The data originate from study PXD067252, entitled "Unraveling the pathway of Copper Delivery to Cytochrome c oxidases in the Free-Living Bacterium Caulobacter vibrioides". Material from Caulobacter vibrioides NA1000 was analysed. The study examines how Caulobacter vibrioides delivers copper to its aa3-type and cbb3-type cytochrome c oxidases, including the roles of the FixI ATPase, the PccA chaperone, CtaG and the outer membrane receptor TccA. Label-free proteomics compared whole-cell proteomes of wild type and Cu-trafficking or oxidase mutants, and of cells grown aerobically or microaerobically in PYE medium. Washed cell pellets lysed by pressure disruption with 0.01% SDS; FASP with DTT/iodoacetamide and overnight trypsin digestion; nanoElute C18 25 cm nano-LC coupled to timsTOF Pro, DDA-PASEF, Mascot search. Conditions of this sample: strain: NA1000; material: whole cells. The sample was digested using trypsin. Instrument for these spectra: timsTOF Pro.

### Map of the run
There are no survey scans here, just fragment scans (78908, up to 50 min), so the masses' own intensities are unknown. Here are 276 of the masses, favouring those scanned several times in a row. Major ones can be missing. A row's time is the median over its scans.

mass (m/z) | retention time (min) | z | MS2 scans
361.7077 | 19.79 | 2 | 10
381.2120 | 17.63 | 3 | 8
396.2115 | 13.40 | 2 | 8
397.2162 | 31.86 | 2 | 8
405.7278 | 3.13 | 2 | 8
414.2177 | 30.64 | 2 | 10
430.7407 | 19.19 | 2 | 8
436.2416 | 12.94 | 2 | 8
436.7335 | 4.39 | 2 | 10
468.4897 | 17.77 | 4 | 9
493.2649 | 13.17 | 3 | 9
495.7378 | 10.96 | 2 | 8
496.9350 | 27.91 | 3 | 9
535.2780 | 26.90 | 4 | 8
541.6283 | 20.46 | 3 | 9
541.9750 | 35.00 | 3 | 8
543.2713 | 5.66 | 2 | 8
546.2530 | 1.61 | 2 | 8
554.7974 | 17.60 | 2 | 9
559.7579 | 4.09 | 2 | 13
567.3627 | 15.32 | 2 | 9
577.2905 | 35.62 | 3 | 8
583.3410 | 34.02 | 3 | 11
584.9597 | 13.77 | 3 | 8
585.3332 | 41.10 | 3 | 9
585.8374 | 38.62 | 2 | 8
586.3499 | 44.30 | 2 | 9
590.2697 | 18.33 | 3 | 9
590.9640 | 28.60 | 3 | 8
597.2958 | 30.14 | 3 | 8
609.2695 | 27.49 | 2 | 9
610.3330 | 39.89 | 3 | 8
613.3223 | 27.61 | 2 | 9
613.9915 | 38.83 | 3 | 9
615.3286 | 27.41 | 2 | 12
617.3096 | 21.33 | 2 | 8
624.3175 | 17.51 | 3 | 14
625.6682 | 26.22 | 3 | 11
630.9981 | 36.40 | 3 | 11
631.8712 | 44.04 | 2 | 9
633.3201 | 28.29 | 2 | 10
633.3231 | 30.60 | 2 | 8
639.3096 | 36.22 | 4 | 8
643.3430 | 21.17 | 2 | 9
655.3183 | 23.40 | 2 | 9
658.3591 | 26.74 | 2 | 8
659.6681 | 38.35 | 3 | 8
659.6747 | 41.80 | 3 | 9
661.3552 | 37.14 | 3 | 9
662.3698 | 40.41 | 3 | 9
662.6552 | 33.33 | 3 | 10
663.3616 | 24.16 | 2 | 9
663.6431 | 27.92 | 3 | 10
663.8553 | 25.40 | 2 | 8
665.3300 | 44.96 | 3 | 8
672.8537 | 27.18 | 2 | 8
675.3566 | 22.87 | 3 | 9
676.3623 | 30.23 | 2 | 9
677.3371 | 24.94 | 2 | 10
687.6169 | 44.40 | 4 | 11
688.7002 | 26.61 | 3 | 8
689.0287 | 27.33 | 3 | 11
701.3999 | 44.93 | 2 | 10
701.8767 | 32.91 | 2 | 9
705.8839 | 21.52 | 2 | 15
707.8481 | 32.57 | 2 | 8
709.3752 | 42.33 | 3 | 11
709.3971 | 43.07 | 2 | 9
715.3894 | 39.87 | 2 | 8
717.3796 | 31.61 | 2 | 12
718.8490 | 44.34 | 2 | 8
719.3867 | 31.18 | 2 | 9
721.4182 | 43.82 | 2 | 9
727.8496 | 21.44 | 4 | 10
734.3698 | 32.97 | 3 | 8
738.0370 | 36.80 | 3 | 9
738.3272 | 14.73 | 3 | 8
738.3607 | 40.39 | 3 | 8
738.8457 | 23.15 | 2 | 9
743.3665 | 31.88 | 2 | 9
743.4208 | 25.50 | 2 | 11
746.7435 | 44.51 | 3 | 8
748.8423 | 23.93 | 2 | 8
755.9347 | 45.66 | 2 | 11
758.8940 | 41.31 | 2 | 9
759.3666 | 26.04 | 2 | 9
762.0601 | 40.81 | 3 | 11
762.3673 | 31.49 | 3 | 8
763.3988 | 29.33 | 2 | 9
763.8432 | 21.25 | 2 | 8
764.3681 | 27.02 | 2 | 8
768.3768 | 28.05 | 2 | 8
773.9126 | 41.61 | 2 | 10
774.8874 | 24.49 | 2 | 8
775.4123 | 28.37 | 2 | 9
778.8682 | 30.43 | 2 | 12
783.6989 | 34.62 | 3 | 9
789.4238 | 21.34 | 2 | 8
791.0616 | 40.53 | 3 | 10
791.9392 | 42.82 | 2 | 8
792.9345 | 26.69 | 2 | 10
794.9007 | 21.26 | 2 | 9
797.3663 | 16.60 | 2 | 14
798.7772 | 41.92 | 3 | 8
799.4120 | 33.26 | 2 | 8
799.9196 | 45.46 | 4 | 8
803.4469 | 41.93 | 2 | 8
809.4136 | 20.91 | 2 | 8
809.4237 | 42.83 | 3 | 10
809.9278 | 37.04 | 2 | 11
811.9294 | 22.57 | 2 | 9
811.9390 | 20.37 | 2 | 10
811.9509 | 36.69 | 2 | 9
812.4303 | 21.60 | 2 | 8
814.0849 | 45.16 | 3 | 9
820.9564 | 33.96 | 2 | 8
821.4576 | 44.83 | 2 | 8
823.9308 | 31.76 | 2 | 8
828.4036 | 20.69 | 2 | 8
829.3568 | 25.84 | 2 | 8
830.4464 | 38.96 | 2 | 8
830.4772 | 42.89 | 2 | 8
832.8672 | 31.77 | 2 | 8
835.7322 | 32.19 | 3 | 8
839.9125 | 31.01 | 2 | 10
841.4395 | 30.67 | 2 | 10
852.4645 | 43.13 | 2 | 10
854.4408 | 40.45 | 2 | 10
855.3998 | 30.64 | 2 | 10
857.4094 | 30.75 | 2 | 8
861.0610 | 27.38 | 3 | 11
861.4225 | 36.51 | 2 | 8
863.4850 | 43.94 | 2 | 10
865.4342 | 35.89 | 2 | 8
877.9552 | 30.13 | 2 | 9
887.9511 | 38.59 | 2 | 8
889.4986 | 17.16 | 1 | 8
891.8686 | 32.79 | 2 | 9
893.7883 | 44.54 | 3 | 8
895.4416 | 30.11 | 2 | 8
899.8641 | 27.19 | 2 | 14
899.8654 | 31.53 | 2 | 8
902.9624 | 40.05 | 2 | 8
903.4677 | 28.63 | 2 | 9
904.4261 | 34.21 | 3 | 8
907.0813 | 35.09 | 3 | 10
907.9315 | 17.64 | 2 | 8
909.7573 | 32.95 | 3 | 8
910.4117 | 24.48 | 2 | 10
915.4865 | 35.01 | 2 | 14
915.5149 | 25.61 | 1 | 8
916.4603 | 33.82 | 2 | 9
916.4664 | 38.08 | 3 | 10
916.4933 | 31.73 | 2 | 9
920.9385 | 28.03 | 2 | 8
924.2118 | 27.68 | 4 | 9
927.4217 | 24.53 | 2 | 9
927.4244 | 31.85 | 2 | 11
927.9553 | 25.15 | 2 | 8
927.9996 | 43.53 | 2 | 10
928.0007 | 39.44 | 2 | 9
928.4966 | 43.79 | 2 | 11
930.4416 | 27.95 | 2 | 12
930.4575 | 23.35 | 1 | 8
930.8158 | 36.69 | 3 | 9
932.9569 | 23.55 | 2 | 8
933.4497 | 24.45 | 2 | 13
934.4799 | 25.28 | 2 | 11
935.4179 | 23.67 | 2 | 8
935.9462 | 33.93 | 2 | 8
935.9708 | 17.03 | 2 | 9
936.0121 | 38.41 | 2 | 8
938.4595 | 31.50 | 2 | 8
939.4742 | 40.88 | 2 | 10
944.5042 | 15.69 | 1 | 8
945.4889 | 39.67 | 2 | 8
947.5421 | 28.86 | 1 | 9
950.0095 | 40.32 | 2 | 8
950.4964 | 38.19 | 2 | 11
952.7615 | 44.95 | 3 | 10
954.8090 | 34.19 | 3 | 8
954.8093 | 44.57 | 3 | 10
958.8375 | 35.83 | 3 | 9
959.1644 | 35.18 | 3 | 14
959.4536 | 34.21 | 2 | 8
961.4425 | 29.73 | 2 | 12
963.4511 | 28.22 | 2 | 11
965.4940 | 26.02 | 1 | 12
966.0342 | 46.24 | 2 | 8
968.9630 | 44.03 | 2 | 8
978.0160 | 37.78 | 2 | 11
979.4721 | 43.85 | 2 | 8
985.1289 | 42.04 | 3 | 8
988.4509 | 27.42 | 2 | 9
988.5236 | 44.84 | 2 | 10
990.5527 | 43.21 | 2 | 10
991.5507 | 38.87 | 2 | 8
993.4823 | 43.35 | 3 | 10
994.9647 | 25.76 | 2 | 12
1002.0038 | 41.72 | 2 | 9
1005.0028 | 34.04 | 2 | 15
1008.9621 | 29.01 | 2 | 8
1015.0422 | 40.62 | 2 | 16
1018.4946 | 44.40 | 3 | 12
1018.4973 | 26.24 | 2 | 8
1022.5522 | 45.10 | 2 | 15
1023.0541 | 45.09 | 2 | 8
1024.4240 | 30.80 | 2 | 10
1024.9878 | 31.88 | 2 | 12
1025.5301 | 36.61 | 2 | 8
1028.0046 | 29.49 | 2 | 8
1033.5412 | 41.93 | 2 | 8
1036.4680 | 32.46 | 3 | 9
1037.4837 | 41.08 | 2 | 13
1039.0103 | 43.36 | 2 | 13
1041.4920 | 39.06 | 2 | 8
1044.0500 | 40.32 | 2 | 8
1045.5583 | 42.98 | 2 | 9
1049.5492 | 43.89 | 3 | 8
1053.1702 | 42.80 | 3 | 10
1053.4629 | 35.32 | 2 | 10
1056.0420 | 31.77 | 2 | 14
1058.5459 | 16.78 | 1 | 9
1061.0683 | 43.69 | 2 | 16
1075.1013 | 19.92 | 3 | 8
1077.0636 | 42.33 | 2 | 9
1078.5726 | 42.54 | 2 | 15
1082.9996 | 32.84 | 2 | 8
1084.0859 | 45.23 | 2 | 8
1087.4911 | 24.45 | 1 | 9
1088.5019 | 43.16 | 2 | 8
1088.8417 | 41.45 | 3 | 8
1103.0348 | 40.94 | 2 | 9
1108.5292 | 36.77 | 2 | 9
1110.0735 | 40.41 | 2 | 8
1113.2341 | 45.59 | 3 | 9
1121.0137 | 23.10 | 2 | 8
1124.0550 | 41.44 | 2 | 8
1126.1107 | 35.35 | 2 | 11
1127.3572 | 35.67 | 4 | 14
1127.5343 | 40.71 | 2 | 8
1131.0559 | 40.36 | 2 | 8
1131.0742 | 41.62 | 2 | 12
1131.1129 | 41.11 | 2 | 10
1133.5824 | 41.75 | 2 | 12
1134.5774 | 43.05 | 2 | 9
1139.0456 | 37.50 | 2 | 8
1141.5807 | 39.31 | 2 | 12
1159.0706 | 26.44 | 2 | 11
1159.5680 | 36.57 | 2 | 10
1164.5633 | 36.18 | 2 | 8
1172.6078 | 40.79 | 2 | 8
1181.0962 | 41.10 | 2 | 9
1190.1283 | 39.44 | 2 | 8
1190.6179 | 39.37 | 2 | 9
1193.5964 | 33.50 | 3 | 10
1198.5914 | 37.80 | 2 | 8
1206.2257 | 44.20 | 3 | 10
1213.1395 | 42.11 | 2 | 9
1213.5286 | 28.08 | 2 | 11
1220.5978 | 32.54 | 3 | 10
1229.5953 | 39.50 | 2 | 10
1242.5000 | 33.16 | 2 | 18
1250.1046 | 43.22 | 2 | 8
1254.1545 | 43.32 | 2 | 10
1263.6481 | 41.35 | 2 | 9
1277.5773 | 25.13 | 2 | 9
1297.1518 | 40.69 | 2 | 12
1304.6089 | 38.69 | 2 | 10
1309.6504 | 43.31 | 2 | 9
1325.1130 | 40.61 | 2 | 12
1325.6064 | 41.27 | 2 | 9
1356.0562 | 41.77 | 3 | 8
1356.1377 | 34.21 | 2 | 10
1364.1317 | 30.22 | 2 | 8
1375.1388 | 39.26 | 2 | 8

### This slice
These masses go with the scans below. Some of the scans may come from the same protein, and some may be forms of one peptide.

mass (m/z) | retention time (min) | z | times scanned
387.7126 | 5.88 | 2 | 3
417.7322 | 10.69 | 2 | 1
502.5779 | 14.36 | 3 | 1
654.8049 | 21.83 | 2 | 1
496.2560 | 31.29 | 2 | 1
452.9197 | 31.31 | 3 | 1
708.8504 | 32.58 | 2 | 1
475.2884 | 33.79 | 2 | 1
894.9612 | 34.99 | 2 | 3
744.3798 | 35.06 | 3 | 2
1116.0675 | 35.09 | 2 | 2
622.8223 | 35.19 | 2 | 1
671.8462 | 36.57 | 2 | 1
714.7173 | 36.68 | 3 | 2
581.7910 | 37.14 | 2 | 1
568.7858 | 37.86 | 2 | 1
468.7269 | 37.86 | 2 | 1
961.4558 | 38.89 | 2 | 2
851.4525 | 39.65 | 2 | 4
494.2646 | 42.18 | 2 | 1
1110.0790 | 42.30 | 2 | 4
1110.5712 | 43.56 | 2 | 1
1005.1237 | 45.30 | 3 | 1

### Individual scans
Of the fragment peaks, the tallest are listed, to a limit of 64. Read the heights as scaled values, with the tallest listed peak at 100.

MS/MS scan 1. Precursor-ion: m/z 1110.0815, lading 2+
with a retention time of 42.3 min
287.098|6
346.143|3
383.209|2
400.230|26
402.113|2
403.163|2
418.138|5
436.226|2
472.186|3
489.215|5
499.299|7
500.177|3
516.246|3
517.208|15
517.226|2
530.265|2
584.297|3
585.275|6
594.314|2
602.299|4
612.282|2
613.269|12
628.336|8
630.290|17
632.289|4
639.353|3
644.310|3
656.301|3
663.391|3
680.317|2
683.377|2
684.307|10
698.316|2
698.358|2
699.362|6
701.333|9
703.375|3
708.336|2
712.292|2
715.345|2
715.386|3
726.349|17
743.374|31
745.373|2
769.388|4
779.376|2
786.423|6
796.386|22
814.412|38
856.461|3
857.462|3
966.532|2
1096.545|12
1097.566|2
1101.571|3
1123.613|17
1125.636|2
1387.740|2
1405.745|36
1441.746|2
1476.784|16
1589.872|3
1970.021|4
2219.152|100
Top candidate: NGDMVLLAPGQPGIIDEVPAGR (confidence 0.99)
Peak assignments: 287.10 -> b3, 346.14 -> internal DMV, 400.23 -> y4, 403.16 -> internal GDMV, 418.14 -> b4, 489.22 -> a5, 499.30 -> y5, 500.18 -> b5-17, 517.21 -> b5, 602.30 -> a6, 612.28 -> b6-18, 613.27 -> b6-17, 628.34 -> y6, 630.29 -> b6, 703.38 -> y14^2, 726.35 -> b7-17, 743.37 -> b7, 786.42 -> y16-18^2, 814.41 -> b8, 1096.55 -> b11, 1101.57 -> precursor-17^2, 1123.61 -> y11, 1387.74 -> y14-18, 1405.75 -> y14, 1476.78 -> b15, 1589.87 -> y16, 1970.02 -> b20-18, 2219.15 -> precursor

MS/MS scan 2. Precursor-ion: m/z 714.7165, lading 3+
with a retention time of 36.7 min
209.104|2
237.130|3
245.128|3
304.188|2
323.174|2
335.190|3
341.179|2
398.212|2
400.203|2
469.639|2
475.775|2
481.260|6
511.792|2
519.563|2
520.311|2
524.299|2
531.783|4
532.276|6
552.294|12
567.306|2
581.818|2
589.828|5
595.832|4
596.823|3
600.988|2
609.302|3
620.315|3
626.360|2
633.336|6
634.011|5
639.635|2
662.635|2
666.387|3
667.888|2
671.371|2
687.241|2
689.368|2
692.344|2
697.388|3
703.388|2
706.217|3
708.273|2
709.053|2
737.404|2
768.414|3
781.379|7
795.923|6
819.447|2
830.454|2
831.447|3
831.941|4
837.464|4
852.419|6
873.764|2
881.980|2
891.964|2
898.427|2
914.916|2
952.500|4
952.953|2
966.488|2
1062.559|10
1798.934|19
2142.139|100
Top candidate: MLVHAITADKPLADLSMSTK (confidence 0.99)
Peak assignments: 245.13 -> b2, 335.19 -> y3, 481.26 -> b4, 524.30 -> a5, 531.78 -> y10^2, 532.28 -> b10-17^2, 552.29 -> b5, 595.83 -> y11^2, 709.05 -> precursor-17^3, 781.38 -> y7, 795.92 -> y15^2, 819.45 -> b8-18, 830.45 -> b16-17^2, 831.45 -> y16^2, 831.94 -> y16^2 iso1, 837.46 -> b8, 852.42 -> y8, 952.50 -> b9, 1062.56 -> y10, 1798.93 -> y17, 2142.14 -> precursor

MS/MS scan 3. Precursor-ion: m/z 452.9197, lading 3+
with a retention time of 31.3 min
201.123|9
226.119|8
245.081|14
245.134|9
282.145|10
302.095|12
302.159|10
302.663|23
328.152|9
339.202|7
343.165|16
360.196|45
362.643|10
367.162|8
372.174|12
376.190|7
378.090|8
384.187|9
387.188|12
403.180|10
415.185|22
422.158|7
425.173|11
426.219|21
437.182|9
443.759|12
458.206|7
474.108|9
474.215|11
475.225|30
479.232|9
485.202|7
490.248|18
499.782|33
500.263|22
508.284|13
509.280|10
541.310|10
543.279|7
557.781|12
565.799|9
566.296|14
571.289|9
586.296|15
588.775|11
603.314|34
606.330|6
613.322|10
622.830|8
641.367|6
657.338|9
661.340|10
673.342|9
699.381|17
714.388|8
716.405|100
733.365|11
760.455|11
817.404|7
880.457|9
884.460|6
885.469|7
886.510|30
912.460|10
Top candidate: LLDEGLLKDNAR (confidence 0.99)
Peak assignments: 302.10 -> internal DEG, 302.16 -> y5^2, 360.20 -> y3, 415.19 -> internal LDEG, 443.76 -> y8^2, 458.21 -> y4-17, 475.23 -> y4, 508.28 -> y9^2, 565.80 -> y10^2, 586.30 -> y5-17, 603.31 -> y5, 613.32 -> y11-18^2, 699.38 -> y6-17, 716.41 -> y6, 886.51 -> y8

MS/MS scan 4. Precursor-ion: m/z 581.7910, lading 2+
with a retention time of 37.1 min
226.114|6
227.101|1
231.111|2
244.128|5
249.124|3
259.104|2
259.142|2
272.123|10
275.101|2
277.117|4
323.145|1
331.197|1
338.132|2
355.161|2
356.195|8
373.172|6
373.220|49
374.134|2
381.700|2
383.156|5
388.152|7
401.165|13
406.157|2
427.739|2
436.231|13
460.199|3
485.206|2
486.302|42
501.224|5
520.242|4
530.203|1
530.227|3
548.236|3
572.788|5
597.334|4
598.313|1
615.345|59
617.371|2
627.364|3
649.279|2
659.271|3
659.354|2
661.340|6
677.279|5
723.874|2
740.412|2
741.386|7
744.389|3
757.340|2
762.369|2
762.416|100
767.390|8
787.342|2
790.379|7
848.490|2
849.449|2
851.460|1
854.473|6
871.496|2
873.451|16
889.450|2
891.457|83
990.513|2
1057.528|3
Top candidate: DGVEFELPTR (confidence 0.99)
Peak assignments: 244.13 -> a3, 249.12 -> internal EF-28, 259.14 -> y2-17, 272.12 -> b3, 277.12 -> internal EF, 356.20 -> y3-17, 373.17 -> a4, 373.22 -> y3, 383.16 -> b4-18, 388.15 -> internal EFE-18, 401.17 -> b4, 406.16 -> internal EFE, 486.30 -> y4, 520.24 -> a5, 530.23 -> b5-18, 548.24 -> b5, 572.79 -> precursor-18^2, 597.33 -> y5-18, 598.31 -> y5-17, 615.35 -> y5, 649.28 -> a6, 659.27 -> b6-18, 677.28 -> b6, 762.42 -> y6, 873.45 -> y7-18, 891.46 -> y7, 990.51 -> y8

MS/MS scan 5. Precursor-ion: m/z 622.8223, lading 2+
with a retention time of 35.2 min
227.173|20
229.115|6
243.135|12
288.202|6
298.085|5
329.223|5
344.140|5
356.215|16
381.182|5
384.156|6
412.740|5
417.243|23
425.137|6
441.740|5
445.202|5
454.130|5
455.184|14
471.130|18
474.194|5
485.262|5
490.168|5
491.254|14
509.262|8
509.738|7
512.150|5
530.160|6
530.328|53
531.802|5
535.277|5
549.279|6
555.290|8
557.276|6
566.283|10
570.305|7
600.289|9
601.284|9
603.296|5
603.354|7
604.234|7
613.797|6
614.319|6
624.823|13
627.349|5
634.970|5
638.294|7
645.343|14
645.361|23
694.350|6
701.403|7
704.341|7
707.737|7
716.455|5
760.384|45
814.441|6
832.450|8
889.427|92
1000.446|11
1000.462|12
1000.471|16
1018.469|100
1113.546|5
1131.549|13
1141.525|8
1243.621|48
Top candidate: LLEEDDLEIR (confidence 0.99)
Peak assignments: 227.17 -> b2, 243.14 -> internal LE, 288.20 -> y2, 356.22 -> b3, 417.24 -> y3, 485.26 -> b4, 509.74 -> y8^2, 530.33 -> y4, 557.28 -> y9-18^2, 566.28 -> y9^2, 600.29 -> b5, 614.32 -> precursor-17^2, 627.35 -> y5-18, 645.36 -> y5, 760.38 -> y6, 889.43 -> y7, 1000.46 -> y8-18, 1018.47 -> y8, 1113.55 -> y9-18, 1131.55 -> y9

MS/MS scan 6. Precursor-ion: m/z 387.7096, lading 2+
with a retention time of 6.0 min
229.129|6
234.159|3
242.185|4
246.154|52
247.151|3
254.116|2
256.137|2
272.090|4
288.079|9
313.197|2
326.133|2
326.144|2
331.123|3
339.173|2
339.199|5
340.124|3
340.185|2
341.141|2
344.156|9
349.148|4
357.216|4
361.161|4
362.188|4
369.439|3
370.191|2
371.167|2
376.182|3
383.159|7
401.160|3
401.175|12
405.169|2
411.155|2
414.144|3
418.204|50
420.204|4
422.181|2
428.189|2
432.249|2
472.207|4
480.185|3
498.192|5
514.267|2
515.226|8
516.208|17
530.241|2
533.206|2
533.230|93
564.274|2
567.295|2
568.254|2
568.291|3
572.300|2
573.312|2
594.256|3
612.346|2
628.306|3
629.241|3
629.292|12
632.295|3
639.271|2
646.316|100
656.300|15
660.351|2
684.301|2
Top candidate: KLDGDAR (confidence 0.98)
Peak assignments: 229.13 -> y2-17, 242.19 -> b2, 246.15 -> y2, 339.20 -> b3-18, 340.19 -> b3-17, 344.16 -> y3-17, 357.22 -> b3, 401.18 -> y4-17, 418.20 -> y4, 515.23 -> y5-18, 516.21 -> y5-17, 533.23 -> y5, 628.31 -> y6-18, 629.29 -> y6-17, 646.32 -> y6

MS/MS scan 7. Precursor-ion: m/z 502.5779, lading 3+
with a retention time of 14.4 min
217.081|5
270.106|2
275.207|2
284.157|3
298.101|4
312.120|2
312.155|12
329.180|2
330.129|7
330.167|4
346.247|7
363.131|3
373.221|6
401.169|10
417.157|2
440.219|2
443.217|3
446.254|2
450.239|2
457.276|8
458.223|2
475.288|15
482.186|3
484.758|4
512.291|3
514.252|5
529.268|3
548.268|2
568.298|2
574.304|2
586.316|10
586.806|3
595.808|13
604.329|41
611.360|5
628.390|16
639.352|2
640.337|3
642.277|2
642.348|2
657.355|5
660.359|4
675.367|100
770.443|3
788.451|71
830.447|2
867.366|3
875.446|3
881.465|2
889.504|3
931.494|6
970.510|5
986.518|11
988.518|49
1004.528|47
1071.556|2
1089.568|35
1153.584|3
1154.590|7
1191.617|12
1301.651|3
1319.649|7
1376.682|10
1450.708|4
Top candidate: EGETTGTSDVRPTR (confidence 0.99)
Peak assignments: 298.10 -> b3-18, 373.22 -> y3, 417.16 -> b4, 512.29 -> y4-17, 586.81 -> y11-18^2, 595.81 -> y11^2, 611.36 -> y5-17, 628.39 -> y5, 830.45 -> y7, 931.49 -> y8, 970.51 -> y9-18, 988.52 -> y9, 1071.56 -> y10-18, 1089.57 -> y10, 1301.65 -> y12-18, 1319.65 -> y12, 1376.68 -> y13
Probably co-isolated: DTLAEEAKK (2+, m/z 502.77): 217.08 -> b2, 275.21 -> y2, 330.17 -> b3, 346.25 -> y3, 475.29 -> y4, 604.33 -> y5, 675.37 -> y6, 788.45 -> y7, 889.50 -> y8

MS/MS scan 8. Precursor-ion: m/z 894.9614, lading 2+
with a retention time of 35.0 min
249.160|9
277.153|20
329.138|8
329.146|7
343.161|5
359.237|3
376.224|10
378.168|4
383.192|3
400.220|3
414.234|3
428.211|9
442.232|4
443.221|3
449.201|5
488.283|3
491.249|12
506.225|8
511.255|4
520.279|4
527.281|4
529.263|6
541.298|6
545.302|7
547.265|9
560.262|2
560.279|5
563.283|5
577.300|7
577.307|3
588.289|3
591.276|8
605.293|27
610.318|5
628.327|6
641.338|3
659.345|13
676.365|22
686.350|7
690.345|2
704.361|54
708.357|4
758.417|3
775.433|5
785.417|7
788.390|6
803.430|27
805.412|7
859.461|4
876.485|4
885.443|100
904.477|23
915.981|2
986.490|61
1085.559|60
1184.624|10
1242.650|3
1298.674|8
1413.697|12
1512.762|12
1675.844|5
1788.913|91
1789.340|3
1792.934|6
Top candidate: LYVDGGVVTPENGEALR (confidence 0.99)
Peak assignments: 249.16 -> a2, 277.15 -> b2, 329.15 -> internal VDGG, 359.24 -> y3, 376.22 -> b3, 378.17 -> internal YVD, 443.22 -> y8^2, 488.28 -> y4, 491.25 -> b4, 545.30 -> y5, 577.30 -> a6, 605.29 -> b6, 641.34 -> y6-18, 659.35 -> y6, 676.37 -> a7, 686.35 -> b7-18, 704.36 -> b7, 775.43 -> a8, 785.42 -> b8-18, 788.39 -> y7, 803.43 -> b8, 876.49 -> a9, 885.44 -> y8, 904.48 -> b9, 986.49 -> y9, 1085.56 -> y10, 1184.62 -> y11, 1298.67 -> y13, 1413.70 -> y14, 1512.76 -> y15, 1675.84 -> y16, 1788.91 -> precursor

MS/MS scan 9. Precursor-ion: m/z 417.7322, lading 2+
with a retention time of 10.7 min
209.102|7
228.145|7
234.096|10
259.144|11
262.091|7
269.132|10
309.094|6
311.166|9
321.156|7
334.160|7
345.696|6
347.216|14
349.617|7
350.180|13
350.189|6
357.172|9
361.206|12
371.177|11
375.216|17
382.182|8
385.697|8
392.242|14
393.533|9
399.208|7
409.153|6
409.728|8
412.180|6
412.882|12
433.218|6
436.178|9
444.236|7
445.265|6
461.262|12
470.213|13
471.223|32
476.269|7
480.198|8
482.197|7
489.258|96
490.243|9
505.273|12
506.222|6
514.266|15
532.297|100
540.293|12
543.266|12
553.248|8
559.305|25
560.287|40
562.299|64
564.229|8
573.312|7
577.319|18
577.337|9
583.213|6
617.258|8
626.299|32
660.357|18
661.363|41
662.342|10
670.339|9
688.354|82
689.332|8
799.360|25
Top candidate: RAFNAQK (confidence 0.40)
Peak assignments: 228.15 -> b2, 347.22 -> a3, 375.22 -> b3, 461.26 -> a4, 489.26 -> b4, 532.30 -> a5, 543.27 -> b5-17, 560.29 -> b5, 660.36 -> a6, 670.34 -> b6-18, 688.35 -> b6

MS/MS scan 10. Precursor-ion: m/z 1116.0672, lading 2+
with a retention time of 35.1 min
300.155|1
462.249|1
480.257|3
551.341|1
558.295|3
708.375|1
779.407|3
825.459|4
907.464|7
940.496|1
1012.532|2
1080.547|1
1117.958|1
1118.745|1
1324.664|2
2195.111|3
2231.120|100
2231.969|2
Top candidate: AHGLTVEAQPWTDPVAPSQAR (confidence 0.90)
Peak assignments: 462.25 -> b5-18, 480.26 -> b5, 558.30 -> y5, 708.38 -> b7, 779.41 -> b8, 825.46 -> y8, 907.46 -> b9, 940.50 -> y9, 1080.55 -> y20^2, 1324.66 -> y12, 2231.12 -> precursor

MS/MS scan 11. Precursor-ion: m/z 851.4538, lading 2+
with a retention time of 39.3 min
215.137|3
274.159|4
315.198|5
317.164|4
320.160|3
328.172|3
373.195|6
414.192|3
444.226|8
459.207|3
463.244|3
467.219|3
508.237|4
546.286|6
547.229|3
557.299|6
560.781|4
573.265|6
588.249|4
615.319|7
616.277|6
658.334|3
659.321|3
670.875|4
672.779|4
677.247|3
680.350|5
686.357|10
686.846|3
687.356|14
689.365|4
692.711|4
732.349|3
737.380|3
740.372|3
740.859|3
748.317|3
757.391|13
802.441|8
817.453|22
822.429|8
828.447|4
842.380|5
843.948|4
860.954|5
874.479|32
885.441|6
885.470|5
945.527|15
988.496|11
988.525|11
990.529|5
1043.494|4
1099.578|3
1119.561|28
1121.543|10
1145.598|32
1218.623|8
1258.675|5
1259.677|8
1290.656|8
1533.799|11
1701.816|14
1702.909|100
Top candidate: AAAMVLEAAGPPLTYAR (confidence 0.90)
Peak assignments: 444.23 -> b5, 670.88 -> y13-17^2, 686.36 -> b7, 757.39 -> b8, 817.45 -> y7, 874.48 -> y8, 885.44 -> b10, 945.53 -> y9, 1145.60 -> y11, 1258.68 -> y12, 1259.68 -> y12 iso1

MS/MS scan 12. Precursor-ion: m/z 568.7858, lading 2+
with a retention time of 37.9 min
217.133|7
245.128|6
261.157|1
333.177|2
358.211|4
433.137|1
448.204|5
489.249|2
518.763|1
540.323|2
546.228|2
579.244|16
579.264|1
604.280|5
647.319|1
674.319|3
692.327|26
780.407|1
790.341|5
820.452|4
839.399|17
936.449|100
Top candidate: TVPFLMDADK (confidence 0.99)
Peak assignments: 217.13 -> internal PF-28, 245.13 -> internal PF, 333.18 -> y3, 358.21 -> internal PFL, 433.14 -> internal MDAD, 448.20 -> y4, 489.25 -> internal PFLM, 540.32 -> b5-18, 579.24 -> y5, 604.28 -> internal PFLMD, 674.32 -> y6-18, 692.33 -> y6, 839.40 -> y7, 936.45 -> y8

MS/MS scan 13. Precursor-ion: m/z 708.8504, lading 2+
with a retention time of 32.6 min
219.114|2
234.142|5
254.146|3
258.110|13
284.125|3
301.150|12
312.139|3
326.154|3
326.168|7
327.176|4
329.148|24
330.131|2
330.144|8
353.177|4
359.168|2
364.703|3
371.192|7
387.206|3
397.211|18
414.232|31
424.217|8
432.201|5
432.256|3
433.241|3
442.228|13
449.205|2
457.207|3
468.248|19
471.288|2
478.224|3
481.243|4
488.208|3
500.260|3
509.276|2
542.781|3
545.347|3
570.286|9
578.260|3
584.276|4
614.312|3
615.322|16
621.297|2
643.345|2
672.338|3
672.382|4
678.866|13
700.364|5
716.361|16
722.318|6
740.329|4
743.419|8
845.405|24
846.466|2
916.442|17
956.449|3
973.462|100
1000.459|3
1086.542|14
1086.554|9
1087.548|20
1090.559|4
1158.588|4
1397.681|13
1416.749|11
Top candidate: none found
Some peaks fit a peptide that may have been co-isolated: GAEALGAETFAYSK (2+, m/z 707.85): 258.11 -> b3, 329.15 -> b4, 397.21 -> y3, 442.23 -> b5, 468.25 -> y4, 570.29 -> b7, 716.36 -> y6, 845.41 -> y7, 916.44 -> y8, 973.46 -> y9, 1086.54 -> y10

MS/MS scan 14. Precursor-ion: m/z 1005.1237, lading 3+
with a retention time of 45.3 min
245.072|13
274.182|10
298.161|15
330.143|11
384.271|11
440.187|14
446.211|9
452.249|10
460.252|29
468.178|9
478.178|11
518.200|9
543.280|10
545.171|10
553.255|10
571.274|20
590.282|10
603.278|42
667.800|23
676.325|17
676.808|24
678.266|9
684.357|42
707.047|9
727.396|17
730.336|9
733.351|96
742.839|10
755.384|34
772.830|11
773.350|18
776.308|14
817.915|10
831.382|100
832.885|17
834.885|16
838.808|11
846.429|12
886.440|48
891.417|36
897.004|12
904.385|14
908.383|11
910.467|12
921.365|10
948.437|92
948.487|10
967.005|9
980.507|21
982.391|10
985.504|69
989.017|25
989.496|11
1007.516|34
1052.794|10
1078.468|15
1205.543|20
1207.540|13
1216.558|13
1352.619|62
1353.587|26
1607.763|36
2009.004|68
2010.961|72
Top candidate: LGDEGVLAMVC[Carbamidomethyl]DSTNVFQEGSAGSEADVR (confidence 0.90)
Peak assignments: 274.18 -> y2, 446.21 -> y9^2, 460.25 -> y4, 543.28 -> a6, 553.26 -> b6-18, 571.27 -> b6, 603.28 -> y12^2, 667.80 -> y13-18^2, 676.33 -> y6, 676.81 -> y13^2, 684.36 -> b7, 727.40 -> a8, 733.35 -> y7, 755.38 -> b8, 886.44 -> b9, 891.42 -> y9, 948.44 -> y10, 985.50 -> b10, 1205.54 -> y12, 1352.62 -> y13

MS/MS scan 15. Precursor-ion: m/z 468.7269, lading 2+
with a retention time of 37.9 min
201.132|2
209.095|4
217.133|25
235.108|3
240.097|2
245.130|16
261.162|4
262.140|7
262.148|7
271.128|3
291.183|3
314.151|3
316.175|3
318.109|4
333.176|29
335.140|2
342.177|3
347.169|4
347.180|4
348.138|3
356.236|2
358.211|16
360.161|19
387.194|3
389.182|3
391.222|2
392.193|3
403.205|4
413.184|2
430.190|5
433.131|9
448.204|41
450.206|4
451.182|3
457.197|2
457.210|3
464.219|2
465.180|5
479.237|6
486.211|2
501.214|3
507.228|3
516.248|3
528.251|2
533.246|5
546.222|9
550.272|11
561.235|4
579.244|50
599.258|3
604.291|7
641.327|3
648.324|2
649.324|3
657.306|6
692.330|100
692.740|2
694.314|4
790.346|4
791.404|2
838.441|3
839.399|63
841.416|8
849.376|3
Against scan 12, this peptide measures about 200.12 Da lighter. Recurring here: that scan's y3, y4, y5, y6 and y7.
Top candidate: PFLMDADK (confidence 0.99)
Peak assignments: 217.13 -> a2, 245.13 -> b2, 261.16 -> internal FL, 262.14 -> y2, 333.18 -> y3, 358.21 -> b3, 360.16 -> internal LMD, 430.19 -> y4-18, 448.20 -> y4, 507.23 -> internal FLMD, 561.24 -> y5-18, 579.24 -> y5, 604.29 -> b5, 657.31 -> b6-18, 692.33 -> y6, 790.35 -> b7, 839.40 -> y7

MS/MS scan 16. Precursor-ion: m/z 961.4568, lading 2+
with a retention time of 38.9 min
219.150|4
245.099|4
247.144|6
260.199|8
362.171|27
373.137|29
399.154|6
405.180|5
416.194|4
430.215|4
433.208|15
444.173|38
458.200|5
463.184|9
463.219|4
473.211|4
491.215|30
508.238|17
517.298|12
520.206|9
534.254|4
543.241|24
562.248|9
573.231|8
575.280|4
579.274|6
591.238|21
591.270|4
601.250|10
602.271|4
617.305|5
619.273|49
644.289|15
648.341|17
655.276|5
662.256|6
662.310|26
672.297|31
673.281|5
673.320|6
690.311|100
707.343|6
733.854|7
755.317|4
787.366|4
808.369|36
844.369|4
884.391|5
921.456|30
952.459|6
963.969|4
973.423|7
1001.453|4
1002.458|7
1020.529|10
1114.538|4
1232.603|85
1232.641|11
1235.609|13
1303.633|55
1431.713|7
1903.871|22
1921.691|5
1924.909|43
Top candidate: FVDEQAPDVLC[Carbamidomethyl]MQEIK (confidence 0.99)
Peak assignments: 219.15 -> a2, 247.14 -> b2, 260.20 -> y2, 362.17 -> b3, 373.14 -> internal DEQ, 444.17 -> internal DEQA, 463.22 -> a4, 473.21 -> b4-18, 491.22 -> b4, 517.30 -> y4, 619.27 -> b5, 648.34 -> y5, 672.30 -> b6-18, 673.28 -> b6-17, 690.31 -> b6, 707.34 -> y12-18^2, 787.37 -> b7, 808.37 -> y6, 884.39 -> b8-18, 921.46 -> y7, 952.46 -> precursor-18^2, 1001.45 -> b9, 1020.53 -> y8, 1114.54 -> b10, 1232.60 -> y10, 1303.63 -> y11, 1431.71 -> y12

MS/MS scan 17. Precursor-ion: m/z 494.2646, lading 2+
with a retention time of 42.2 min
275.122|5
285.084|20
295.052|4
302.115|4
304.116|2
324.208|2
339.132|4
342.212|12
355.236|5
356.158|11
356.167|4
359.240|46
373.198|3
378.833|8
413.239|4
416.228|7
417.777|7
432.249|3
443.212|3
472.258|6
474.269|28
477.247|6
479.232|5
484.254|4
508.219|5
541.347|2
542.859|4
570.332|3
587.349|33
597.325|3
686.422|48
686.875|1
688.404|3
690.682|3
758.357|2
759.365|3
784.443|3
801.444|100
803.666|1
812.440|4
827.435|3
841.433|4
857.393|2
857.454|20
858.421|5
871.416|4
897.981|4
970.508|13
Top candidate: WDVLDAIR (confidence 0.99)
Peak assignments: 302.12 -> b2, 342.21 -> y3-17, 359.24 -> y3, 413.24 -> internal LDAI, 443.21 -> internal DVLD, 474.27 -> y4, 570.33 -> y5-17, 587.35 -> y5, 686.42 -> y6, 801.44 -> y7

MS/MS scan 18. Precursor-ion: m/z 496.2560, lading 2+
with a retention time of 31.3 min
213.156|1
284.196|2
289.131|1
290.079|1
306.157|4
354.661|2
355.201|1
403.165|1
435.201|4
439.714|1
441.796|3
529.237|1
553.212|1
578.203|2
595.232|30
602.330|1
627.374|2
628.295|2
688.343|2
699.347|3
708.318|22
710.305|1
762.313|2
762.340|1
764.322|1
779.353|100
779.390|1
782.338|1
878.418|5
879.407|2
Top candidate: LVALC[Carbamidomethyl]EMR (confidence 0.99)
Peak assignments: 213.16 -> b2, 284.20 -> b3, 289.13 -> y2-17, 290.08 -> internal C[Carbamidomethyl]E, 306.16 -> y2, 354.66 -> y5^2, 403.17 -> internal LC[Carbamidomethyl]E, 435.20 -> y3, 439.71 -> y7^2, 578.20 -> y4-17, 595.23 -> y4, 708.32 -> y5, 779.35 -> y6, 878.42 -> y7

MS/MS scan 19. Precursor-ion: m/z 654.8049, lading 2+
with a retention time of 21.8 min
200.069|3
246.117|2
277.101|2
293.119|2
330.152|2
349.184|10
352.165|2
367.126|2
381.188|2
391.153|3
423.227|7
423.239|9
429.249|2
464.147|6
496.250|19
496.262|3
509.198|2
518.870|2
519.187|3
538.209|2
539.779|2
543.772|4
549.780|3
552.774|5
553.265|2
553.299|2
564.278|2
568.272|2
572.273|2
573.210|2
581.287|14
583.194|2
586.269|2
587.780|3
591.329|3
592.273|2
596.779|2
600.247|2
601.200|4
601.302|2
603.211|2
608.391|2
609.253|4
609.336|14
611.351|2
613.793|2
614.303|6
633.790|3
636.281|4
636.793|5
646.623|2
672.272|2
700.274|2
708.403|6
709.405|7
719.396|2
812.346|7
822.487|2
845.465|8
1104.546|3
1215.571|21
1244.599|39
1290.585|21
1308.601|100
Top candidate: M[Oxidation]GSGDHVIFSSR (confidence 0.99)
Peak assignments: 349.18 -> y3, 352.17 -> internal DHV, 423.24 -> y7^2, 464.15 -> b5, 496.25 -> y4, 543.77 -> y10-18^2, 552.77 -> y10^2, 572.27 -> y11-18^2, 573.21 -> a6, 581.29 -> y11^2, 583.19 -> b6-18, 591.33 -> y5-18, 601.20 -> b6, 609.34 -> y5, 700.27 -> b7, 708.40 -> y6, 845.47 -> y7, 1104.55 -> y10, 1308.60 -> precursor

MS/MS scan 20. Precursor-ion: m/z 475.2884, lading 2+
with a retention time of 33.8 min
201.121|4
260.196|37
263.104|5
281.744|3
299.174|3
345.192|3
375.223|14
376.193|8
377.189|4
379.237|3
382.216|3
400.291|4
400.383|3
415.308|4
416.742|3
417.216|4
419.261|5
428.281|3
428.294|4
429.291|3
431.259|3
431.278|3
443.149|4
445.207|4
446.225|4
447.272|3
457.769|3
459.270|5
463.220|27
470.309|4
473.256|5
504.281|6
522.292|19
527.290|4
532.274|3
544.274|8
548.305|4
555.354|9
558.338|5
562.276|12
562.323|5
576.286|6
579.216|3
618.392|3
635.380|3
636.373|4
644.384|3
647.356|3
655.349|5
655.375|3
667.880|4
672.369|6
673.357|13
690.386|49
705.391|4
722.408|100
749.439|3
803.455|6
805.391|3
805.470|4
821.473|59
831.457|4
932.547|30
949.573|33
Top candidate: KVSIFDLK (confidence 0.99)
Peak assignments: 201.12 -> internal SI, 260.20 -> y2, 263.10 -> internal FD, 375.22 -> y3, 400.29 -> a4, 428.28 -> b4, 463.22 -> internal SIFD, 504.28 -> y4-18, 522.29 -> y4, 558.34 -> b5-17, 635.38 -> y5, 672.37 -> b6-18, 673.36 -> b6-17, 690.39 -> b6, 705.39 -> y6-17, 722.41 -> y6, 803.46 -> b7, 821.47 -> y7, 949.57 -> precursor

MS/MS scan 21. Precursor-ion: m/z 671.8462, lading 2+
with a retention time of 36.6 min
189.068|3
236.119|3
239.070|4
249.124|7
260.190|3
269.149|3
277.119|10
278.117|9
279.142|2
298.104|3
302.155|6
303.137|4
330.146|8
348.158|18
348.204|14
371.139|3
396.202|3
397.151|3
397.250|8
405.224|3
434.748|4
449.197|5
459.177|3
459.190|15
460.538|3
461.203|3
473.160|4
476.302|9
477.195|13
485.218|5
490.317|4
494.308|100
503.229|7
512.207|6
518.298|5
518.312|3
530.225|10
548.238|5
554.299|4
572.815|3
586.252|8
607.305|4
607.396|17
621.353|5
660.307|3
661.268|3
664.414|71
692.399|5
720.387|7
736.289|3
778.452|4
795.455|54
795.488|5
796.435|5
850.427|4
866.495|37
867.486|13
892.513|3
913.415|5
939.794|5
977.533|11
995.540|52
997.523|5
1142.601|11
Top candidate: EAFEAMGLPHLK (confidence 0.99)
Peak assignments: 189.07 -> internal MG, 249.12 -> internal FE-28, 277.12 -> internal FE, 302.16 -> internal MGL, 330.15 -> b3-18, 348.16 -> b3, 348.20 -> internal LPH, 397.25 -> y3, 405.22 -> internal GLPH, 459.19 -> b4-18, 476.30 -> y4-18, 477.20 -> b4, 494.31 -> y4, 530.23 -> b5-18, 548.24 -> b5, 607.40 -> y5, 661.27 -> b6-18, 664.41 -> y6, 736.29 -> b7, 795.46 -> y7, 866.50 -> y8, 977.53 -> y9-18, 995.54 -> y9, 1142.60 -> y10

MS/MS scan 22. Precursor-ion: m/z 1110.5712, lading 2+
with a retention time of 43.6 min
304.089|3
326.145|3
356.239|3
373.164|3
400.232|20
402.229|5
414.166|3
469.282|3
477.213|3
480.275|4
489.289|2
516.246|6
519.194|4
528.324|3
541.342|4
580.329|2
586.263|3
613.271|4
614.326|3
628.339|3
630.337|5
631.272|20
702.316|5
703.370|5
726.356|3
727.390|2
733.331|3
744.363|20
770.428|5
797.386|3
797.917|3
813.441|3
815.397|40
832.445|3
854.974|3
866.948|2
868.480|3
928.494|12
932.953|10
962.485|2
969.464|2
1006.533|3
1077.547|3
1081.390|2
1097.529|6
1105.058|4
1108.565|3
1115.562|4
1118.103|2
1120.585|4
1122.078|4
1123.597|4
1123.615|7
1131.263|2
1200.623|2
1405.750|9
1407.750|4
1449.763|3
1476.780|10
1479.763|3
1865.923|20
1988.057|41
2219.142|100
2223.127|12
Relative to scan 1, the neutral mass is about 0.98 Da heavier. Recurring here: scan 1's y4, y6, y11, y14 and y14^2. Moved by the same mass: that scan's b6 to 631.27, b7 to 744.36, b8 to 815.40, b11 to 1097.53.
Top candidate: N[Deamidated]GDMVLLAPGQPGIIDEVPAGR (confidence 0.85)
Peak assignments: 400.23 -> y4, 613.27 -> b6-18, 628.34 -> y6, 631.27 -> b6, 703.37 -> y14^2, 726.36 -> b7-18, 744.36 -> b7, 797.39 -> b8-18, 815.40 -> b8, 969.46 -> b10, 1097.53 -> b11, 1123.62 -> y11, 1405.75 -> y14, 1476.78 -> y15

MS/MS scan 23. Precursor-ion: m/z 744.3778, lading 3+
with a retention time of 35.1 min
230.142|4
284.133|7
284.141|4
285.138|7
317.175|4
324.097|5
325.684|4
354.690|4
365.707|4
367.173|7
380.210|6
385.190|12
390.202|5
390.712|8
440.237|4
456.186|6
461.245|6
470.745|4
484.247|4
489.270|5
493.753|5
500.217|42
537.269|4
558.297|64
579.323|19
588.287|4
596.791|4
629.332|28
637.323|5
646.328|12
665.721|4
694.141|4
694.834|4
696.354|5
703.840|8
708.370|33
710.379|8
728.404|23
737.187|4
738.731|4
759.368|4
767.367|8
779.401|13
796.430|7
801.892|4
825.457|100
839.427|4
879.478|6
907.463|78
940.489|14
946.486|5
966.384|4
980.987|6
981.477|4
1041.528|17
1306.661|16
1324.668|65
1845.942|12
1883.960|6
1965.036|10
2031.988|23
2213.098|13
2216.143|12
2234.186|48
The same neutral mass as scan 10, in a different charge state and at about the same time. Shared peaks include that scan's b7, b8, b9, y5, y8, y9 and y12.
Top candidate: AHGLTVEAQPWTDPVAPSQAR (confidence 0.99)
Peak assignments: 284.14 -> internal PW, 354.69 -> b7^2, 385.19 -> internal PWT, 390.20 -> b8^2, 461.25 -> y4, 470.75 -> y9^2, 493.75 -> b10-18^2, 500.22 -> internal PWTD, 558.30 -> y5, 579.32 -> b6, 629.33 -> y6, 637.32 -> b12-18^2, 646.33 -> b12^2, 694.83 -> b13-18^2, 703.84 -> b13^2, 708.37 -> b7, 728.40 -> y7, 779.40 -> b8, 801.89 -> b15^2, 825.46 -> y8, 907.46 -> b9, 940.49 -> y9, 1041.53 -> y10, 1306.66 -> y12-18, 1324.67 -> y12

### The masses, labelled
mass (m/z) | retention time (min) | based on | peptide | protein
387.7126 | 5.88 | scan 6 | KLDGDAR | Metal-dependent hydrolase (A0A0H3C8R5)
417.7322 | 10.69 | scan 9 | RAFNAQK (only a guess) | truB, if the peptide is right
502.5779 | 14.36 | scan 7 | EGETTGTSDVRPTR | truB
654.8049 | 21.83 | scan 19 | M[Oxidation]GSGDHVIFSSR | Metal-dependent hydrolase (A0A0H3C8R5)
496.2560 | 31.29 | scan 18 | LVALC[Carbamidomethyl]EMR | truB
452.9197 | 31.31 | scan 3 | LLDEGLLKDNAR | Patatin-like phospholipase (A0A0H3CD81)
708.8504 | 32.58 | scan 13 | unlabelled | -
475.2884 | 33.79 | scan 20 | KVSIFDLK | truB
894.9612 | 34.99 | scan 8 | LYVDGGVVTPENGEALR | Metal-dependent hydrolase (A0A0H3C8R5)
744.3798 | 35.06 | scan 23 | AHGLTVEAQPWTDPVAPSQAR | ATP-grasp domain protein (A0A0H3CDC5)
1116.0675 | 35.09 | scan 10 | AHGLTVEAQPWTDPVAPSQAR | ATP-grasp domain protein (A0A0H3CDC5)
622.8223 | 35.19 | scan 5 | LLEEDDLEIR | Patatin-like phospholipase (A0A0H3CD81)
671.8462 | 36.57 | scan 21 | EAFEAMGLPHLK | Exodeoxyribonuclease III (A0A0H3CG43)
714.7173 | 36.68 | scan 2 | MLVHAITADKPLADLSMSTK | Patatin-like phospholipase (A0A0H3CD81)
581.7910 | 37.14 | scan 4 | DGVEFELPTR | truB
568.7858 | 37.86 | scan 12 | TVPFLMDADK | truB
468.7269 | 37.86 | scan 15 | PFLMDADK | truB
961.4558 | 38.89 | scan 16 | FVDEQAPDVLC[Carbamidomethyl]MQEIK | Exodeoxyribonuclease III (A0A0H3CG43)
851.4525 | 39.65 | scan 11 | AAAMVLEAAGPPLTYAR | ATP-grasp domain protein (A0A0H3CDC5)
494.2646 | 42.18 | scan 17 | WDVLDAIR | GMC family oxidoreductase (A0A0H3C713)
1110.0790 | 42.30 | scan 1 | NGDMVLLAPGQPGIIDEVPAGR | Metal-dependent hydrolase (A0A0H3C8R5)
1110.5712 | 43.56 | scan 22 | N[Deamidated]GDMVLLAPGQPGIIDEVPAGR | Metal-dependent hydrolase (A0A0H3C8R5)
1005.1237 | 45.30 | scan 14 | LGDEGVLAMVC[Carbamidomethyl]DSTNVFQEGSAGSEADVR | Metal-dependent hydrolase (A0A0H3C8R5)

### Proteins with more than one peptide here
- Scans 1, 6, 8, 14, 19 and 22: 5 peptides of Metal-dependent hydrolase (CCNA_02012, A0A0H3C8R5). These scans cover residues 189-217, 325-336, 421-459 and 518-524 of its 559 residues.
- Scans 2, 3 and 5: 3 peptides of Patatin-like phospholipase (CCNA_03494, A0A0H3CD81). These scans cover residues 37-46, 274-285 and 291-310 of its 353 residues.
- Scans 4, 7, 12, 15, 18 and 20: 6 peptides of tRNA pseudouridine synthase B (truB, P58063). These scans cover residues 64-73, 91-104, 141-158 and 290-297 of its 310 residues. Scan 9 may belong here too.
- Scans 10, 11 and 23: 2 peptides of ATP-grasp domain protein (CCNA_03848, A0A0H3CDC5). These scans cover residues 33-53 and 225-241 of its 285 residues.
- Scans 16 and 21: 2 peptides of Exodeoxyribonuclease III (CCNA_03821, A0A0H3CG43). These scans cover residues 23-38 and 47-58 of its 268 residues.